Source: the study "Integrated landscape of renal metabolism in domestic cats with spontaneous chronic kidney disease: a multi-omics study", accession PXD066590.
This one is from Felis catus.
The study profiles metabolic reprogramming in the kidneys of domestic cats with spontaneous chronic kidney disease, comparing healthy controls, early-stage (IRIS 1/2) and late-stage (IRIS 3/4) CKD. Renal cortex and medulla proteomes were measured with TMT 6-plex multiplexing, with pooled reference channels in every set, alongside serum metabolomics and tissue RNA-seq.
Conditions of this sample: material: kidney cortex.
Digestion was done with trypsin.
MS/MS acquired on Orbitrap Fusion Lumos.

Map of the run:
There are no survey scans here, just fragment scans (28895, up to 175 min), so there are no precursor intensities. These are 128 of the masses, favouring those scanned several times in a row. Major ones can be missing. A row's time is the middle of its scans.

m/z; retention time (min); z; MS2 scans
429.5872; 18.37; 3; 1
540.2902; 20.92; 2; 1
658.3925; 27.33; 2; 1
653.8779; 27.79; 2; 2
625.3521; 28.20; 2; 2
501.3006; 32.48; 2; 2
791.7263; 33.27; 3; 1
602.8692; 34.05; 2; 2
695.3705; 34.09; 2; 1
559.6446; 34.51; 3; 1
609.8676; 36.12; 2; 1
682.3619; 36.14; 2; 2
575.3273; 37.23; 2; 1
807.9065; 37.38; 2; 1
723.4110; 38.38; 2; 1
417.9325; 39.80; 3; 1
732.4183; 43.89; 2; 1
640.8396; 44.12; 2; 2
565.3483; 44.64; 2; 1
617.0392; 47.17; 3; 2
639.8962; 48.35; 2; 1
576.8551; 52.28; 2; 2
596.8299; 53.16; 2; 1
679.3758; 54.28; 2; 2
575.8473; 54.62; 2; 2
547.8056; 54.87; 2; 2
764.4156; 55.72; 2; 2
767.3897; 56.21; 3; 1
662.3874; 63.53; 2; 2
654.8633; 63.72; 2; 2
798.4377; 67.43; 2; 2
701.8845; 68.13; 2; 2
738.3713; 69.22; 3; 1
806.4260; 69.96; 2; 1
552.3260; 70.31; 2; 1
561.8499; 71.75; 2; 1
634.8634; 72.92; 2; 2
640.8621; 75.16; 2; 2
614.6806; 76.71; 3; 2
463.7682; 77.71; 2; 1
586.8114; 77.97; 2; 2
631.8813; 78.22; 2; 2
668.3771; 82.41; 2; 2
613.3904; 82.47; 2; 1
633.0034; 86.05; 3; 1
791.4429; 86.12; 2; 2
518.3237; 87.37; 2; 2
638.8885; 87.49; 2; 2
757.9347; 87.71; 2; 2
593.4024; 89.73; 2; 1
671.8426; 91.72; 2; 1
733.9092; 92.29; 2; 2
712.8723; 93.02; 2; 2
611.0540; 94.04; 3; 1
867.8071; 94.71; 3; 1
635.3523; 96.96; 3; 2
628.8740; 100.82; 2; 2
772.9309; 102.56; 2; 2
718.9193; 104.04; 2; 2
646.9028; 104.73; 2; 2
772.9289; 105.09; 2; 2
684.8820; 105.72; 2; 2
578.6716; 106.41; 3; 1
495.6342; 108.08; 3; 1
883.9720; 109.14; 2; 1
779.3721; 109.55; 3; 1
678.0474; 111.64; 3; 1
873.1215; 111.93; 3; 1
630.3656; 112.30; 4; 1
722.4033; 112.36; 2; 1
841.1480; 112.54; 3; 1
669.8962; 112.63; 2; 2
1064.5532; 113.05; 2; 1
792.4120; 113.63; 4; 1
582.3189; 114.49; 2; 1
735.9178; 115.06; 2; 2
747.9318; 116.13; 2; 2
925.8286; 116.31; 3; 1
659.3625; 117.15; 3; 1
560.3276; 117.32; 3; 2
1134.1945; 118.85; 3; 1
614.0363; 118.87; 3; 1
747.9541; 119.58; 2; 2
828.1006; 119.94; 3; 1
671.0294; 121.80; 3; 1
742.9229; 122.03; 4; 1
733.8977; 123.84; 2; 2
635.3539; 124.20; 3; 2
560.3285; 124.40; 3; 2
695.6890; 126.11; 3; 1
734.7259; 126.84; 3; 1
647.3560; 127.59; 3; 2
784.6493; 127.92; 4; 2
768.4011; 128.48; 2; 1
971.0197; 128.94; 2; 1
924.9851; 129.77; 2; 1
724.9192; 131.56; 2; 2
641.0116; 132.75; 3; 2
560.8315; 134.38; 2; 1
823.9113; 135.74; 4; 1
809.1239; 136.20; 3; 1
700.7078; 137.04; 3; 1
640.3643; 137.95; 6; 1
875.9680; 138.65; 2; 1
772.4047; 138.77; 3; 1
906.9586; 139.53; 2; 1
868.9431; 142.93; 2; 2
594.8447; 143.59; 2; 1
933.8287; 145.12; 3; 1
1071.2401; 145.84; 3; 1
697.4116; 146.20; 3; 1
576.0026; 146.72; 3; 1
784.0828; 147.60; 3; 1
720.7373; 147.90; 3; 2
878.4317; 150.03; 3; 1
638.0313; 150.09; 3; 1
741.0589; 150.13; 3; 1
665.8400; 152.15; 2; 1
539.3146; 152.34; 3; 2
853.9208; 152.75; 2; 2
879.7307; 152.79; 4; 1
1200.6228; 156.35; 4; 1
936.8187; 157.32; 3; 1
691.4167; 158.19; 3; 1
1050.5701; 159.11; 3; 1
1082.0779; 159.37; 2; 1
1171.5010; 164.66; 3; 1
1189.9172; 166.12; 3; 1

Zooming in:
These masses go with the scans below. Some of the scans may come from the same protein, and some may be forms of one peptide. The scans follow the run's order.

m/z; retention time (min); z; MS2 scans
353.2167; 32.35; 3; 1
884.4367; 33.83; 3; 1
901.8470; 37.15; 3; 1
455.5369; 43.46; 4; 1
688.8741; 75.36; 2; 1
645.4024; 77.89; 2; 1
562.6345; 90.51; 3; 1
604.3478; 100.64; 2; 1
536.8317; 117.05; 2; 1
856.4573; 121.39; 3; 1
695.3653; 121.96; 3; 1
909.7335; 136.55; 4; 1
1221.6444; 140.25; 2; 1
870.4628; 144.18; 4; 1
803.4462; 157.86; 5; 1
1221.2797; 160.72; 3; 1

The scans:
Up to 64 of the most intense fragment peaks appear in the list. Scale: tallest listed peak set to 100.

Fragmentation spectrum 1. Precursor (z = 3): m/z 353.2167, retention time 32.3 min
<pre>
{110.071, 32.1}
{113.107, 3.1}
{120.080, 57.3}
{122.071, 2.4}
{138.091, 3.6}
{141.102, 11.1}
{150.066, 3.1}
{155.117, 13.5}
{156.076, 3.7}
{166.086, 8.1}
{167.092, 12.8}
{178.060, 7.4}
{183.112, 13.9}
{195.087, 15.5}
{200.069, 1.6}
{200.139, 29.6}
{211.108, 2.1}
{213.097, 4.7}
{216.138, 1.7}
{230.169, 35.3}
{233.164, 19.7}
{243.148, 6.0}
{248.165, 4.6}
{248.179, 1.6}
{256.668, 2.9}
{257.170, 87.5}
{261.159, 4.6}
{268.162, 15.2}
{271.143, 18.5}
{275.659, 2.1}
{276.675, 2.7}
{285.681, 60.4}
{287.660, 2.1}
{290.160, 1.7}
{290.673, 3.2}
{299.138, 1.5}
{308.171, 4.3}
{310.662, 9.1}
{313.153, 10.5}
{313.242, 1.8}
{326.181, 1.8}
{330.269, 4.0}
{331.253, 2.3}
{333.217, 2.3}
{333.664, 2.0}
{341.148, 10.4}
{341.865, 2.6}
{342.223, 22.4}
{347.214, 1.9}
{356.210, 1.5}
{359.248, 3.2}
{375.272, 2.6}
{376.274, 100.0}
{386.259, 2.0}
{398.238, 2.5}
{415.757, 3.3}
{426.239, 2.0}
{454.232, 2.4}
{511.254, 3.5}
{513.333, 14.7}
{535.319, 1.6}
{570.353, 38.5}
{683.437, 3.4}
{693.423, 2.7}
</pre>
Fragment ions: 230.169 (whole tag), 347.214 (prec-H2O^3)
Possible identities:
- [TMT6plex]-WPGRLSL | 0.60

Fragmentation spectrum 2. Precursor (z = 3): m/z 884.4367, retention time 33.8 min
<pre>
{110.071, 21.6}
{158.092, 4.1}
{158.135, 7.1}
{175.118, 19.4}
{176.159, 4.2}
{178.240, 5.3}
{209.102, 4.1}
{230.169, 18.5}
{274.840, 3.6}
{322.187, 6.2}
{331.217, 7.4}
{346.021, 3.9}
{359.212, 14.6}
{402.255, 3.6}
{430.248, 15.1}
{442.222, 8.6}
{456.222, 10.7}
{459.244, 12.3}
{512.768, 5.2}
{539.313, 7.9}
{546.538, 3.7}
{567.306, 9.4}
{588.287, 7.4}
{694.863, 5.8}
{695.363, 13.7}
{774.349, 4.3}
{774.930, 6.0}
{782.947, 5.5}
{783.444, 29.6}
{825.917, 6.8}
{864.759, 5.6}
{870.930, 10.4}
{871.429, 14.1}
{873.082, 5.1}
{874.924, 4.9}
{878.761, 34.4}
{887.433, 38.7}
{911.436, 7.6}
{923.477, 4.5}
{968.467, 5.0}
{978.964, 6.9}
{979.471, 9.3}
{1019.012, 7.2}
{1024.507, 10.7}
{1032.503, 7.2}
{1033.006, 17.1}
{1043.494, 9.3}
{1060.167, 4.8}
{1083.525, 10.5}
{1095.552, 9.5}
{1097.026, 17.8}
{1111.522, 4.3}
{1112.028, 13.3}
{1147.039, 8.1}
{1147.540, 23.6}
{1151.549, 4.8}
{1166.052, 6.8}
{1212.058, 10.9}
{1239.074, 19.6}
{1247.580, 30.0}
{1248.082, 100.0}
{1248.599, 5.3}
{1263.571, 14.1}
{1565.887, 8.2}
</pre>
Fragment ions: 887.433 (y7), 878.761 (prec-NH3^3), 110.071 (immonium H), 175.118 (y1), 230.169 (whole tag), 1097.026 (b17^2), 1033.006 (b16^2 13C), 430.248 (b2), 359.212 (b1), 1263.571 (y10), 871.429 (y14^2 13C), 695.363 (b4), 459.244 (y3), 456.222 (b6^2), 870.930 (y14^2), 1095.552 (b8), 567.306 (b3), 979.471 (y16^2 13C), 442.222 (y3-NH3), 1147.039 (y19^2), 539.313 (a3), 911.436 (b6), 588.287 (y4), 331.217 (a1), 1032.503 (b16^2), 978.964 (y16^2), 322.187 (y2), 694.863 (b10^2), 512.768 (b7^2), 774.349 (y6), 1111.522 (y18^2), 209.102 (int. AH), 158.092 (y1-NH3), 402.255 (a2)
Possible identities:
- [TMT6plex]-EAHQSEIAHRFNDLGEEHFR | 0.99

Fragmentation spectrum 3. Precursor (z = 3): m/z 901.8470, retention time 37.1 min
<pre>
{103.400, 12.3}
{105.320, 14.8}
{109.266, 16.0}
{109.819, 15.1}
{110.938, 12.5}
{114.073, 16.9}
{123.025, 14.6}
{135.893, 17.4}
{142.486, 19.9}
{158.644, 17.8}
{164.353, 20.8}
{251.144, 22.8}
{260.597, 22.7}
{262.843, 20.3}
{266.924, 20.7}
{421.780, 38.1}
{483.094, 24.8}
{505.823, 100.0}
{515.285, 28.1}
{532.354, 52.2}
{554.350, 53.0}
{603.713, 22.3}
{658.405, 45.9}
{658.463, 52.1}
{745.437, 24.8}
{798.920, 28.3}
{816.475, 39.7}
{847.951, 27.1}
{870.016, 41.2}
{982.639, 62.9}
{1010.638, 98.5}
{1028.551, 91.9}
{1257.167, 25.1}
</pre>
Fragment ions: 505.823 (b6^2), 1010.638 (b6), 1028.551 (y8), 982.639 (a6), 554.350 (b7^2), 658.463 (b2), 658.405 (y4), 816.475 (y6), 421.780 (b4^2), 798.920 (y14^2), 745.437 (y5)
Possible identities:
- [TMT6plex]-AK[TMT6plex]PSPAPPPTTTAPDASGPQK[TMT6plex] | 0.90

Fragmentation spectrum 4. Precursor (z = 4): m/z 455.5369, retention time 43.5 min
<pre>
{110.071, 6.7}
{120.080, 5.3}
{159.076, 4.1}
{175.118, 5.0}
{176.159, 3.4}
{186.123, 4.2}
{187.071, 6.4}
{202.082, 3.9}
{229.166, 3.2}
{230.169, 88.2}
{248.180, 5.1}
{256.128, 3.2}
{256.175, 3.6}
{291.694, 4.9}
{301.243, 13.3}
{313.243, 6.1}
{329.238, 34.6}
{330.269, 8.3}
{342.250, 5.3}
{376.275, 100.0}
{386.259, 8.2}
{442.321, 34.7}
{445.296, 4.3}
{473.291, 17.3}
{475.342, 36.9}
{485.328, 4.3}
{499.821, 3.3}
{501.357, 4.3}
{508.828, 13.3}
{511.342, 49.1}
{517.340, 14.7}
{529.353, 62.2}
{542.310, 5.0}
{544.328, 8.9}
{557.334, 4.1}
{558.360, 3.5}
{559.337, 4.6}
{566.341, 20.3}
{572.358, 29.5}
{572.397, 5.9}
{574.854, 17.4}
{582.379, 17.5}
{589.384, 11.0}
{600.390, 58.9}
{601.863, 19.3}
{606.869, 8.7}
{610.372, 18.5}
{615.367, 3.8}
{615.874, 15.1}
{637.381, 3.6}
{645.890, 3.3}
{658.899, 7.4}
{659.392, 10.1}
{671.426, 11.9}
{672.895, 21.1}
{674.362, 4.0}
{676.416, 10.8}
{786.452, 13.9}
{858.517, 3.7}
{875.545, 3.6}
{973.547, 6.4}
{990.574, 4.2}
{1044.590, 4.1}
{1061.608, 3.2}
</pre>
Fragment ions: 376.275 (y1), 230.169 (whole tag), 529.353 (b3), 600.390 (b4), 511.342 (b3-H2O), 475.342 (y2), 442.321 (b2), 329.238 (b1), 572.358 (b7^2), 672.895 (b9^2), 566.341 (y6-NH3^2), 601.863 (y7-NH3^2), 610.372 (y7^2), 582.379 (b4-H2O), 574.854 (y6^2), 473.291 (int. DK[TMT6plex]), 615.874 (b8^2), 517.340 (y5^2), 786.452 (b6), 508.828 (y5-NH3^2), 301.243 (a1), 671.426 (b5), 589.384 (y3), 676.416 (y4), 659.392 (y4-NH3), 544.328 (int. ADK[TMT6plex]), 606.869 (b8-H2O^2), 187.071 (int. AD), 572.397 (a4), 559.337 (int. K[TMT6plex]SN), 501.357 (a3), 445.296 (int. K[TMT6plex]S), 159.076 (int. SA), 674.362 (int. DK[TMT6plex]SN), 202.082 (int. SN), 615.367 (int. AADK[TMT6plex]), 637.381 (y8-NH3^2), 645.890 (y8^2)
Possible identities:
- [TMT6plex]-VLSAADK[TMT6plex]SNVK[TMT6plex] | 0.99

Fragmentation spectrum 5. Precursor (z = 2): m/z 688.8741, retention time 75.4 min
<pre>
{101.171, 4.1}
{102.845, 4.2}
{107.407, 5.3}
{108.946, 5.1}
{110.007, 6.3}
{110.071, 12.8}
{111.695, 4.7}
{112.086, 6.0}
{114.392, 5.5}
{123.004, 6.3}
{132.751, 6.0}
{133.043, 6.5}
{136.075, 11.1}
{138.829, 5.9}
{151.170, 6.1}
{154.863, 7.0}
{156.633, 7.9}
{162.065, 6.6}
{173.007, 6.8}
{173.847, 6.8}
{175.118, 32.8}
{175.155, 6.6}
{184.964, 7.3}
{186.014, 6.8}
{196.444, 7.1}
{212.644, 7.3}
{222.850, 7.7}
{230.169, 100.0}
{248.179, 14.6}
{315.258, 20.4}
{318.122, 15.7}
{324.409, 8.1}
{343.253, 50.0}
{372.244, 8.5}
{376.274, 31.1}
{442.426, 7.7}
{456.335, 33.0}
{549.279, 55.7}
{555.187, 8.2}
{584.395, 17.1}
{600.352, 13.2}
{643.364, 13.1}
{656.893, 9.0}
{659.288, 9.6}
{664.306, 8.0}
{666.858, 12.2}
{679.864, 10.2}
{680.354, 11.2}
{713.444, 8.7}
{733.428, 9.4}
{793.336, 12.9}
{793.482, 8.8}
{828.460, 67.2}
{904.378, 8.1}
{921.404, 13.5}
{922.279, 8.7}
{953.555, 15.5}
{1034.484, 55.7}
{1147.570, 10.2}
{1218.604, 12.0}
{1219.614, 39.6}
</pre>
Fragment ions: 230.169 (whole tag), 828.460 (b5), 549.279 (y4), 1034.484 (y8), 343.253 (b1), 456.335 (b2), 175.118 (y1), 315.258 (a1), 584.395 (b3), 318.122 (y2-NH3), 921.404 (y7), 680.354 (prec-NH3^2), 679.864 (prec-H2O^2), 904.378 (y7-NH3), 664.306 (y5), 133.043 (immonium C(cam)), 112.086 (immonium R-NH3)
Possible identities:
- [TMT6plex]-ILQEDLTC[Carbamidomethyl]R | 0.99

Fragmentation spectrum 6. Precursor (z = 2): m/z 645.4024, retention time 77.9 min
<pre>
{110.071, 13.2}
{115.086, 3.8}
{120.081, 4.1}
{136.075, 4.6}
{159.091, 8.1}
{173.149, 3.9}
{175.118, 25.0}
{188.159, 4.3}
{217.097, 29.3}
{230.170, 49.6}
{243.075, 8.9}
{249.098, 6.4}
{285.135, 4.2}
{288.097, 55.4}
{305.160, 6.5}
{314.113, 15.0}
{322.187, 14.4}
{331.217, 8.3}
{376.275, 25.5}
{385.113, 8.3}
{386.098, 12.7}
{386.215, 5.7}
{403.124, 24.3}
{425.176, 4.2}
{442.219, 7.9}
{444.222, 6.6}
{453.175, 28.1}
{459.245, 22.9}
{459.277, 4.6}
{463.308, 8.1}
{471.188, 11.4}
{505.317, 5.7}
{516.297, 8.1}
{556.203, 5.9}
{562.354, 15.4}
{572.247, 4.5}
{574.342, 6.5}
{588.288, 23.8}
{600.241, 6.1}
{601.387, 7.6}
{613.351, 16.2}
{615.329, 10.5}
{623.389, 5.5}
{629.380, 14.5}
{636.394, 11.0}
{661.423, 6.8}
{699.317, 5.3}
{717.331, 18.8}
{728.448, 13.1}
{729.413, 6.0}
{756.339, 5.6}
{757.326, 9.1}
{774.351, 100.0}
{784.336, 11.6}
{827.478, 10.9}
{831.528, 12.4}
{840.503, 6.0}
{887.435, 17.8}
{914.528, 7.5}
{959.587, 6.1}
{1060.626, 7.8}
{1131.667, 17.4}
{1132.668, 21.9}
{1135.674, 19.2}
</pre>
Fragment ions: 230.170 (whole tag), 376.275 (y1), 562.354 (y2), 629.380 (b4), 728.448 (b5), 831.528 (y5), 636.394 (prec-H2O^2), 331.217 (b1), 159.091 (immonium W), 516.297 (b3), 601.387 (a4), 914.528 (b6), 661.423 (y3), 959.587 (y6), 459.277 (b2)
Possible identities:
- [TMT6plex]-TQGIVWK[TMT6plex] | 0.99

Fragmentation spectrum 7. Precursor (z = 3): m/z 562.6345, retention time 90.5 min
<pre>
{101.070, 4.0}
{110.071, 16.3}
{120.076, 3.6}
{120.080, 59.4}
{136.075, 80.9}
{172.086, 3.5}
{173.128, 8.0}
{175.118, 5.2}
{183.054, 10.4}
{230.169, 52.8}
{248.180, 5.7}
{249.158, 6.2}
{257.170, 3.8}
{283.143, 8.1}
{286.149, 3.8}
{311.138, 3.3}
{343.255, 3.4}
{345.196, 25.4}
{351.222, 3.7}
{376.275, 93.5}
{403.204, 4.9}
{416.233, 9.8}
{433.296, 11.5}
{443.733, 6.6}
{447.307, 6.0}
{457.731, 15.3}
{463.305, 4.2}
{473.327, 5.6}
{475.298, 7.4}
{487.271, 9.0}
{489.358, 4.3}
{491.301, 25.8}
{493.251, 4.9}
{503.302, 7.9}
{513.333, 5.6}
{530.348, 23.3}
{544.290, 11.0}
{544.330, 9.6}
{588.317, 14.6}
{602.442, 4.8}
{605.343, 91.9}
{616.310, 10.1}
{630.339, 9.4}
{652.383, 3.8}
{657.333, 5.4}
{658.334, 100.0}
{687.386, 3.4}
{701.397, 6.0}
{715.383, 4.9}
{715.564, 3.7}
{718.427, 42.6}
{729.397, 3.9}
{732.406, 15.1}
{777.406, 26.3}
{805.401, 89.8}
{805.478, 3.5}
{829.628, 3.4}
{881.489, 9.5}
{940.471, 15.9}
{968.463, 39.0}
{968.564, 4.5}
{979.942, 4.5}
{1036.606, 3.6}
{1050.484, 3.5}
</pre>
Fragment ions: 658.334 (b5), 376.275 (y1), 605.343 (y3), 805.401 (b6), 136.075 (immonium Y), 120.080 (immonium F), 230.169 (whole tag), 718.427 (y4), 968.463 (b7), 777.406 (a6), 491.301 (y2), 345.196 (b1), 940.471 (a7), 588.317 (y3-NH3), 544.290 (b4), 416.233 (b2), 881.489 (y5), 630.339 (a5), 487.271 (b3), 283.143 (int. FY-CO), 701.397 (y4-NH3), 311.138 (int. FY)
Possible identities:
- [TMT6plex]-N[Deamidated]AAGNFYINDK[TMT6plex] | 0.99

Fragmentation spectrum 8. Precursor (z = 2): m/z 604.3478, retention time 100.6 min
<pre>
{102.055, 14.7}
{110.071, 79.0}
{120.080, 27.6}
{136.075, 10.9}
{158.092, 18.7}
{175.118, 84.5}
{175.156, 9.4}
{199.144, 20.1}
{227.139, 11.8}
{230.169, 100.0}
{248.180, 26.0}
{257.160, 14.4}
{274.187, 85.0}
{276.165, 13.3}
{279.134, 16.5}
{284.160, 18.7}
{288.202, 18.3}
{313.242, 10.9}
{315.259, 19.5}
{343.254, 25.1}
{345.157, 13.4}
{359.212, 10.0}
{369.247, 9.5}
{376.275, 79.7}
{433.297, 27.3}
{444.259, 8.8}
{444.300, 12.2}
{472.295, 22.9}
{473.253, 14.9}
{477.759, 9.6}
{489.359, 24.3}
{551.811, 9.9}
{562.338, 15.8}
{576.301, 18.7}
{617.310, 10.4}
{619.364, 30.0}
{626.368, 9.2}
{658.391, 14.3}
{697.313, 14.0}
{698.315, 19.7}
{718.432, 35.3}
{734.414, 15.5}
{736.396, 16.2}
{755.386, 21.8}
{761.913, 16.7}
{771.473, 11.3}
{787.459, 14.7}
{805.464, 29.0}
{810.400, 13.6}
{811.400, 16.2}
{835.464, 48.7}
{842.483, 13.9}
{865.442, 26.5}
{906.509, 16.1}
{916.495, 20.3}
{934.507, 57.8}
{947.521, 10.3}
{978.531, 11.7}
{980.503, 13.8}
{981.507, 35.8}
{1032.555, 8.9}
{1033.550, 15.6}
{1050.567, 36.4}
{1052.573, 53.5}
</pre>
Fragment ions: 230.169 (whole tag), 274.187 (y2), 175.118 (y1), 934.507 (b6), 718.432 (b4), 619.364 (b3), 805.464 (b5), 120.080 (immonium F), 865.442 (y7), 343.254 (b1), 472.295 (b2), 916.495 (b6-H2O), 315.259 (a1), 158.092 (y1-NH3), 736.396 (y6), 906.509 (a6), 102.055 (immonium E), 787.459 (b5-H2O), 257.160 (y2-NH3), 444.300 (a2)
Possible identities:
- [TMT6plex]-LEFVSEVR | 0.99

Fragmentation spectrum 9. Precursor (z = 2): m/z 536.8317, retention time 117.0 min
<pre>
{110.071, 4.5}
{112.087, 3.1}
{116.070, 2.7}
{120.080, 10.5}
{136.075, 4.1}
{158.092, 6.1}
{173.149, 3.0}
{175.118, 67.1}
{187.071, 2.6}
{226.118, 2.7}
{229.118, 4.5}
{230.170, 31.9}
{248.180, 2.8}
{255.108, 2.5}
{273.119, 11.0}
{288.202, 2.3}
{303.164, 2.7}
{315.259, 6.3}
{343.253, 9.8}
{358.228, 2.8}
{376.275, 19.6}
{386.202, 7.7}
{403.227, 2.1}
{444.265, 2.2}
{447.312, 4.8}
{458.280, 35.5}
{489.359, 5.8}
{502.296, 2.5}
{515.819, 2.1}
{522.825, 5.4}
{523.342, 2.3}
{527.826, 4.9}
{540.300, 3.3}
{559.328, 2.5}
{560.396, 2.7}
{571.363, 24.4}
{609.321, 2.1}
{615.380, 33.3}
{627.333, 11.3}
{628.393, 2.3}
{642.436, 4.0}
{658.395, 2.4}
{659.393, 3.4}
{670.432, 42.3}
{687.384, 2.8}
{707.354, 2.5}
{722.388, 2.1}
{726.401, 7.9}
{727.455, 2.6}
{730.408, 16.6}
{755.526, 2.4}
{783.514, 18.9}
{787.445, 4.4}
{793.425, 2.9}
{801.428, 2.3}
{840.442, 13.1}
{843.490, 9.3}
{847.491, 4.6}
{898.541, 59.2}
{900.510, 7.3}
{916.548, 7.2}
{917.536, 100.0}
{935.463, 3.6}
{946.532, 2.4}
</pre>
Fragment ions: 175.118 (y1), 898.541 (b6), 670.432 (b4), 458.280 (b2), 615.380 (y5), 230.170 (whole tag), 571.363 (b3), 783.514 (b5), 730.408 (y6), 273.119 (y2-NH3), 343.253 (b1), 386.202 (y3-NH3), 315.259 (a1), 158.092 (y1-NH3), 527.826 (prec-H2O^2), 229.118 (int. DL), 642.436 (a4), 112.087 (immonium R-NH3), 502.296 (y4), 755.526 (a5), 403.227 (y3)
Possible identities:
- [TMT6plex]-IDLVLDR | 0.99

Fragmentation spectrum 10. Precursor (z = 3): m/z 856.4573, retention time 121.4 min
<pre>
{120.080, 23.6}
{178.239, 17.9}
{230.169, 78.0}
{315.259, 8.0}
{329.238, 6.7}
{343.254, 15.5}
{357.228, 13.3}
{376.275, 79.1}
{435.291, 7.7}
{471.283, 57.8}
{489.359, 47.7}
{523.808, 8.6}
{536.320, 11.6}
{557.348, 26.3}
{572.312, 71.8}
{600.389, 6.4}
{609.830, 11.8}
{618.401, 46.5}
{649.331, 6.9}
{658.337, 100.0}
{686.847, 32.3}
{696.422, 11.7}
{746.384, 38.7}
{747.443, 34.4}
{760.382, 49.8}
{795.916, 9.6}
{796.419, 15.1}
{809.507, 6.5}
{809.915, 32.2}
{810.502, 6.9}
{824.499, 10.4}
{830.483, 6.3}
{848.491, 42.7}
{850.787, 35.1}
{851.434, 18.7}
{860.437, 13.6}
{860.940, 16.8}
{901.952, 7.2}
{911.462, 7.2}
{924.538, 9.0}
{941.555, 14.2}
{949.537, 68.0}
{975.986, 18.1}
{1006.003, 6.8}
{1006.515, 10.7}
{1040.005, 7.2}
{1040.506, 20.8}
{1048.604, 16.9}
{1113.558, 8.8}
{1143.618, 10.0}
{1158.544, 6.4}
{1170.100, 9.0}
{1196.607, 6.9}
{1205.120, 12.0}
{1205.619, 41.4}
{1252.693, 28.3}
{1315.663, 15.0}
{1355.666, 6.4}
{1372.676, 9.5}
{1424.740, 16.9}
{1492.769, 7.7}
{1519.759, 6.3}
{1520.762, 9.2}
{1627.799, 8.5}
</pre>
Fragment ions: 658.337 (b10^2), 376.275 (y1), 230.169 (whole tag), 572.312 (b8^2), 949.537 (y6), 471.283 (b6^2), 760.382 (b12^2), 489.359 (y2), 618.401 (y3), 848.491 (y5), 850.787 (prec-NH3^3), 747.443 (y4), 686.847 (b11^2), 809.915 (b13^2), 1252.693 (y9), 557.348 (b3), 120.080 (immonium F), 851.434 (b14-H2O^2), 1048.604 (y7), 1424.740 (y11), 860.940 (b14^2 13C), 343.254 (b1), 1315.663 (b10), 941.555 (b6), 860.437 (b14^2), 357.228 (b4^2), 696.422 (b4-NH3), 1006.515 (y16^2 13C), 1143.618 (b8), 1372.676 (b11), 1520.762 (b12 13C), 924.538 (b6-NH3), 315.259 (a1), 1040.005 (b17^2), 901.952 (b15-H2O^2), 649.331 (b10-H2O^2), 1006.003 (y16^2), 809.507 (b5-NH3), 1355.666 (b11-NH3), 600.389 (y3-H2O), 1519.759 (b12), 830.483 (y5-H2O)
Possible identities:
- [TMT6plex]-IVDRIDSDGDGFVTTEELK[TMT6plex] | 0.99

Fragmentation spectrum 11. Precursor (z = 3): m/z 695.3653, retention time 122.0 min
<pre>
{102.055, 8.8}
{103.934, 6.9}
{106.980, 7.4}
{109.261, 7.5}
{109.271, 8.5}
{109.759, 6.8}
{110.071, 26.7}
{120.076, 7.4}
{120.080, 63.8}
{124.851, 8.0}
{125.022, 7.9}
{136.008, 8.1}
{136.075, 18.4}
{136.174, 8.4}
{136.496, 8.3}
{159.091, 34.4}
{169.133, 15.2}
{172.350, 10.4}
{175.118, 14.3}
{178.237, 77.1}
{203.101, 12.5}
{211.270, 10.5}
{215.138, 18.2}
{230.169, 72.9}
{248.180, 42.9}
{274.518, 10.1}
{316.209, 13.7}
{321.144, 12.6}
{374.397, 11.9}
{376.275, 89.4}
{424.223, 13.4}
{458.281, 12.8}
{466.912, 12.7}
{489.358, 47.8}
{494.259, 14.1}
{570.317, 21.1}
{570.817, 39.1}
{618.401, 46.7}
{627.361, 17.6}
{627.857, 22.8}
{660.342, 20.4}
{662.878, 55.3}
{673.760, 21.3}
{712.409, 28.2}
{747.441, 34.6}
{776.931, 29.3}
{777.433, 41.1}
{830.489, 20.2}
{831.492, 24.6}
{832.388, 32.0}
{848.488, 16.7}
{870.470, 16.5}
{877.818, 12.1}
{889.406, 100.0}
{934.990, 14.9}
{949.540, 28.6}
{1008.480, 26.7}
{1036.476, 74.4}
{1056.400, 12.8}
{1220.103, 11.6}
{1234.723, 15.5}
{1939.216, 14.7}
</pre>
Relative to scan 10, the neutral mass is about 483.28 Da lighter. Recurring here: scan 10's y1, y2, y3, y4, y5 and y6. Moved by the same mass: that scan's b6 to 458.281 (b2 here), b8 to 660.342 (b4 here), b10 to 832.388 (b6 here), b11 to 889.406 (b7 here), b12 to 1036.476 (b8 here).
Fragment ions: 889.406 (b7), 376.275 (y1), 1036.476 (b8), 230.169 (whole tag), 120.080 (immonium F), 489.358 (y2), 618.401 (y3), 747.441 (y4), 832.388 (b6), 949.540 (y6), 1008.480 (a8), 660.342 (b4), 830.489 (y5-H2O), 848.488 (y5), 458.281 (b2), 203.101 (int. TT), 102.055 (immonium E)
Possible identities:
- [TMT6plex]-IDSDGDGFVTTEELK[TMT6plex] | 0.99

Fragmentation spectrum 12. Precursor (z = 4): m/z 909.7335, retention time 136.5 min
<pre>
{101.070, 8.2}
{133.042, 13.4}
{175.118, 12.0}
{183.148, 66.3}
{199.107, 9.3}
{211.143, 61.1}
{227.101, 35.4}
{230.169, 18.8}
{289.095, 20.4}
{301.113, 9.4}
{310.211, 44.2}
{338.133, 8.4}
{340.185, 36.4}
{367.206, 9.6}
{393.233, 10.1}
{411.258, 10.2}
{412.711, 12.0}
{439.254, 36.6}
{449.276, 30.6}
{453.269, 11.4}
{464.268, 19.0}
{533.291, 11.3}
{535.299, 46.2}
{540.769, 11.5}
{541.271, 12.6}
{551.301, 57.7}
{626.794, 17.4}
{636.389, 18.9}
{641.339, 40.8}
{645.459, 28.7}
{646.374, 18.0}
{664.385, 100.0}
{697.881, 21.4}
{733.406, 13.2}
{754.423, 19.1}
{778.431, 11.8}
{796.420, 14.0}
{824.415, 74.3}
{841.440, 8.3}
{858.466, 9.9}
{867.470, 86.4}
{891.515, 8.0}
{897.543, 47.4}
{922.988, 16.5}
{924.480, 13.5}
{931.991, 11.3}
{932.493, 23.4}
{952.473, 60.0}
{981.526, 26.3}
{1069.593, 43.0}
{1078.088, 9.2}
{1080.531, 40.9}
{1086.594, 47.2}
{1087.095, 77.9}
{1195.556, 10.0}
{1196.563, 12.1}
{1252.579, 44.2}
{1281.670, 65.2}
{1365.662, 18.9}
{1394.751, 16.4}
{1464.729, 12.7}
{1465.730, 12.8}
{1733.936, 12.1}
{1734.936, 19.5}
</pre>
Fragment ions: 664.385 (b4), 867.470 (y13^2), 1087.095 (y17^2 13C), 824.415 (b5), 183.148 (int. PI-CO), 1281.670 (y9), 211.143 (int. PI), 952.473 (b6), 551.301 (b3), 897.543 (y5), 1086.594 (y17^2), 535.299 (y7^2), 1252.579 (b9), 310.211 (int. IVP), 1069.593 (y7), 1080.531 (b7), 641.339 (y9^2), 439.254 (int. PIVE), 340.185 (int. PEI), 227.101 (int. EP), 449.276 (y5^2), 645.459 (y3), 981.526 (y15^2), 932.493 (y14^2 13C), 697.881 (y10^2), 289.095 (int. C[Carbamidomethyl]Q), 1734.936 (y13 13C), 754.423 (y11^2), 464.268 (b2), 1365.662 (b10), 636.389 (a4), 230.169 (whole tag), 646.374 (b4-H2O), 922.988 (y14-H2O^2), 1394.751 (y10), 796.420 (a5), 924.480 (a6), 133.042 (immonium C(cam)), 1465.730 (b11 13C), 1464.729 (b11), 1196.563 (b8 13C), 1733.936 (y13), 175.118 (y1), 453.269 (int. PEIL), 931.991 (y14^2), 533.291 (b3-H2O), 393.233 (b1), 1195.556 (b8), 858.466 (y13-H2O^2), 301.113 (int. QN[Deamidated]G), 199.107 (int. EP-CO), 1078.088 (y17-NH3^2), 101.070 (immonium Q)
Possible identities:
- [TMT6plex]-YASIC[Carbamidomethyl]QQN[Deamidated]GIVPIVEPEILPDGDHDLK[TMT6plex]R | 0.95

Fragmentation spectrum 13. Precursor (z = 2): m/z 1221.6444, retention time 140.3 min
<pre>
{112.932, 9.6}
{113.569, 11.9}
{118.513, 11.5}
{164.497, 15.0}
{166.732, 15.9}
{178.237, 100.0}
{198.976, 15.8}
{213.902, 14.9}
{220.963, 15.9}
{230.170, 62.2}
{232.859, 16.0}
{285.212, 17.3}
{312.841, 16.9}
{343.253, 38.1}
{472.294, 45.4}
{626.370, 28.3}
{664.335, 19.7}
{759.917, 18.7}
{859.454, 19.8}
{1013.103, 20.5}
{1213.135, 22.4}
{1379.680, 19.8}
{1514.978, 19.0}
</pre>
Fragment ions: 230.170 (whole tag), 472.294 (b2), 343.253 (b1), 626.370 (y3), 1213.135 (prec-NH3^2), 859.454 (b5)
Possible identities:
- [TMT6plex]-LEIC[Carbamidomethyl]NLTPDTLTSESYK[TMT6plex] | 0.90

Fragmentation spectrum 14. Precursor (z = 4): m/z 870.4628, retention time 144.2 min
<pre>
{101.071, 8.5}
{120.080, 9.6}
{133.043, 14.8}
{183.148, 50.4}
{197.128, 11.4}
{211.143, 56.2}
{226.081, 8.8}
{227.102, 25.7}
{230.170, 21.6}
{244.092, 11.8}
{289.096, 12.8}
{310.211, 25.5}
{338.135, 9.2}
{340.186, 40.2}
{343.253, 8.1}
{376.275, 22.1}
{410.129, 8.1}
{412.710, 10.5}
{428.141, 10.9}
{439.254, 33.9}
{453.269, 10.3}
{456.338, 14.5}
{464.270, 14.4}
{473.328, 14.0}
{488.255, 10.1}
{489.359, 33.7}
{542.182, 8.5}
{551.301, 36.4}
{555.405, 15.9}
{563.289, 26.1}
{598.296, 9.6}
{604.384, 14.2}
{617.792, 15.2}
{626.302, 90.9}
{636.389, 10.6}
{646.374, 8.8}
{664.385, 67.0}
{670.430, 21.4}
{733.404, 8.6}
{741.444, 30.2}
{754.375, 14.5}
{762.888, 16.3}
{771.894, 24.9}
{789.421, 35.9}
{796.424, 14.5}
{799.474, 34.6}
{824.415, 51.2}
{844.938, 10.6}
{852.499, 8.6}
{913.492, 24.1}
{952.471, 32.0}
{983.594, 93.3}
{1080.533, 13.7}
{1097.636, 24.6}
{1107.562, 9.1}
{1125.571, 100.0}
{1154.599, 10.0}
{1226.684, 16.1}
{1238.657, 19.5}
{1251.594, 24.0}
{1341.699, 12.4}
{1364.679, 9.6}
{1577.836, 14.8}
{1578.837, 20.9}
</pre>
Against scan 12, this peptide measures about 157.08 Da lighter. Shared peaks include that scan's b2, b3, b4, b5, b6 and b7.
Fragment ions: 1125.571 (y8), 664.385 (b4), 824.415 (b5), 340.186 (int. PEI), 551.301 (b3), 789.421 (y12^2), 439.254 (int. PIVE), 489.359 (y2), 952.471 (b6), 741.444 (y4), 563.289 (y8^2), 310.211 (int. IVP), 913.492 (y6), 1251.594 (b9), 376.275 (y1), 230.170 (whole tag), 1578.837 (y12 13C), 1238.657 (y9), 133.043 (immonium C(cam)), 1577.836 (y12), 796.424 (a5), 464.270 (b2), 604.384 (y3), 1080.533 (b7), 636.389 (a4), 844.938 (y13-H2O^2), 453.269 (int. PEIL), 1364.679 (b10), 1107.562 (y8-H2O), 646.374 (b4-H2O), 101.071 (immonium Q)
Possible identities:
- [TMT6plex]-YASIC[Carbamidomethyl]QQNGIVPIVEPEILPDGDHDLK[TMT6plex] | 0.99

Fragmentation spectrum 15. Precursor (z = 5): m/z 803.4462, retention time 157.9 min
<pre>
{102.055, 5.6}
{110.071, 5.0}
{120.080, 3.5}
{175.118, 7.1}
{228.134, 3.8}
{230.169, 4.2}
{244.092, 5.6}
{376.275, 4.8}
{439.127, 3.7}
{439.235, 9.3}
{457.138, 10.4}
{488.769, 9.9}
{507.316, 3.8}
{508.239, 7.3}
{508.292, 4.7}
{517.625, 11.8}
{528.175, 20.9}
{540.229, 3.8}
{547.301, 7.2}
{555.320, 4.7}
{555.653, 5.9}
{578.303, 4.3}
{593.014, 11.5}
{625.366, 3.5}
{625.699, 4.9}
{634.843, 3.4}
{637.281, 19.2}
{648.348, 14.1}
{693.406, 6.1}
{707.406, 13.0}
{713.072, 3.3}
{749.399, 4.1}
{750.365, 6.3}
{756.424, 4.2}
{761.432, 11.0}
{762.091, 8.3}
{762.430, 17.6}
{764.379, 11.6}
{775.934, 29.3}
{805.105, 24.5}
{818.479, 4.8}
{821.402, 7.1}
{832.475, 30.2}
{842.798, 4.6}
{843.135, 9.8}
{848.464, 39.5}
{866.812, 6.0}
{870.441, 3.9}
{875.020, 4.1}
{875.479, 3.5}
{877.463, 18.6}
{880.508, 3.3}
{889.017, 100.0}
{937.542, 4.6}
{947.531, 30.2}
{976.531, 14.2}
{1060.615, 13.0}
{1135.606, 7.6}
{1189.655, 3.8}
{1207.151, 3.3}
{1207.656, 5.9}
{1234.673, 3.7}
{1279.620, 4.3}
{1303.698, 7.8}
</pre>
Fragment ions: 889.017 (b13^2), 848.464 (y7), 832.475 (b12^2), 947.531 (y8), 775.934 (b11^2), 805.105 (b19^3), 637.281 (int. PPPSEE), 762.430 (b18^3 13C), 648.348 (y5), 707.406 (b10^2), 1060.615 (y9), 517.625 (b11^3), 593.014 (b13^3), 761.432 (y6), 843.135 (b20^3 13C), 762.091 (b18^3), 1303.698 (y11), 508.239 (int. PPPSE), 547.301 (y4), 175.118 (y1), 1207.656 (b19^2 13C), 555.653 (b12^3 13C), 102.055 (immonium E), 244.092 (int. EN), 110.071 (immonium H), 625.699 (b14^3 13C), 555.320 (b12^3), 937.542 (b14^2), 842.798 (b20^3), 230.169 (whole tag), 1189.655 (y10), 228.134 (int. QV), 540.229 (int. PPSEE), 625.366 (b14^3), 120.080 (immonium F), 1207.151 (b19^2), 880.508 (b13-NH3^2)
Possible identities:
- [TMT6plex]-VLENTFRPQVHLLPPPSEELALNELVSLTC[Carbamidomethyl]LVR | 0.99

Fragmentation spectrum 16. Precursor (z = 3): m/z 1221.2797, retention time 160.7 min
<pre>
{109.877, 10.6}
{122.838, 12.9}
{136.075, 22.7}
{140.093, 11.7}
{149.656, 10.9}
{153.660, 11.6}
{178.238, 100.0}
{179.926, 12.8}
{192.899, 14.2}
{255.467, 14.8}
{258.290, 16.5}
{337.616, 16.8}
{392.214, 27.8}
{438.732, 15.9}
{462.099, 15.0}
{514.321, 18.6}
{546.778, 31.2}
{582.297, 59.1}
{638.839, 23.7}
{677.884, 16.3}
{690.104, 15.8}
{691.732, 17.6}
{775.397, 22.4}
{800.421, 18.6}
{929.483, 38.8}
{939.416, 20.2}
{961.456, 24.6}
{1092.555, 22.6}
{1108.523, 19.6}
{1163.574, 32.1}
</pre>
Fragment ions: 929.483 (b7), 1163.574 (b9), 961.456 (y9), 136.075 (immonium Y), 1092.555 (b8), 775.397 (y7), 1108.523 (y10), 514.321 (b3)
Possible identities:
- [TMT6plex]-GLNEGTQYALSVTALYASGAGDALFGEGATLEER via the M+1 peak | 0.60

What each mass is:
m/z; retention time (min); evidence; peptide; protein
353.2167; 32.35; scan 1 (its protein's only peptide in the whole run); [TMT6plex]-WPGRLSL (uncertain); UBAC1, if the peptide is right (rests on one peptide)
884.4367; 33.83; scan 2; [TMT6plex]-EAHQSEIAHRFNDLGEEHFR; ALB
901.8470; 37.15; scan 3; [TMT6plex]-AK[TMT6plex]PSPAPPPTTTAPDASGPQK[TMT6plex]; PEX19
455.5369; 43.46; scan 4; [TMT6plex]-VLSAADK[TMT6plex]SNVK[TMT6plex]; HBA (or a close relative)
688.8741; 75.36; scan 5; [TMT6plex]-ILQEDLTC[Carbamidomethyl]R; LRP1
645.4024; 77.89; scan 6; [TMT6plex]-TQGIVWK[TMT6plex]; CAPN2
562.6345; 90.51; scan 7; [TMT6plex]-N[Deamidated]AAGNFYINDK[TMT6plex]; ALDH4A1
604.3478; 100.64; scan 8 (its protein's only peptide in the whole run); [TMT6plex]-LEFVSEVR; MRPS26 (rests on one peptide)
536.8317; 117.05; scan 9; [TMT6plex]-IDLVLDR; Tubulin alpha 1c (A0ABI7ZID2)
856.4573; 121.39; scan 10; [TMT6plex]-IVDRIDSDGDGFVTTEELK[TMT6plex]; RCN1
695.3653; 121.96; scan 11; [TMT6plex]-IDSDGDGFVTTEELK[TMT6plex]; RCN1
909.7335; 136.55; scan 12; [TMT6plex]-YASIC[Carbamidomethyl]QQN[Deamidated]GIVPIVEPEILPDGDHDLK[TMT6plex]R; ALDOA
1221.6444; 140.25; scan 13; [TMT6plex]-LEIC[Carbamidomethyl]NLTPDTLTSESYK[TMT6plex]; CAPN2
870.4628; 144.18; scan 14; [TMT6plex]-YASIC[Carbamidomethyl]QQNGIVPIVEPEILPDGDHDLK[TMT6plex]; ALDOA
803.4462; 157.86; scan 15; [TMT6plex]-VLENTFRPQVHLLPPPSEELALNELVSLTC[Carbamidomethyl]LVR; IgA constant region (A0A291NGR8)
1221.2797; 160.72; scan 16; [TMT6plex]-GLNEGTQYALSVTALYASGAGDALFGEGATLEER via the M+1 peak (uncertain); COL12A1, if the peptide is right

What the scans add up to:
- Scans 6 and 13: 2 peptides of Calpain-2 catalytic subunit (CAPN2, A0ABI7WJN4). These scans cover residues 70-76 and 338-354 of its 804 residues.
- Scans 10 and 11: 2 peptides of EF-hand domain-containing protein (RCN1, A0ABI7XJI8). These scans cover residues 87-105 of its 331 residues.
- Scans 12 and 14: 2 peptides of Fructose-bisphosphate aldolase (ALDOA, A0ABI7ZTN8). These scans cover residues 253-280 of its 443 residues.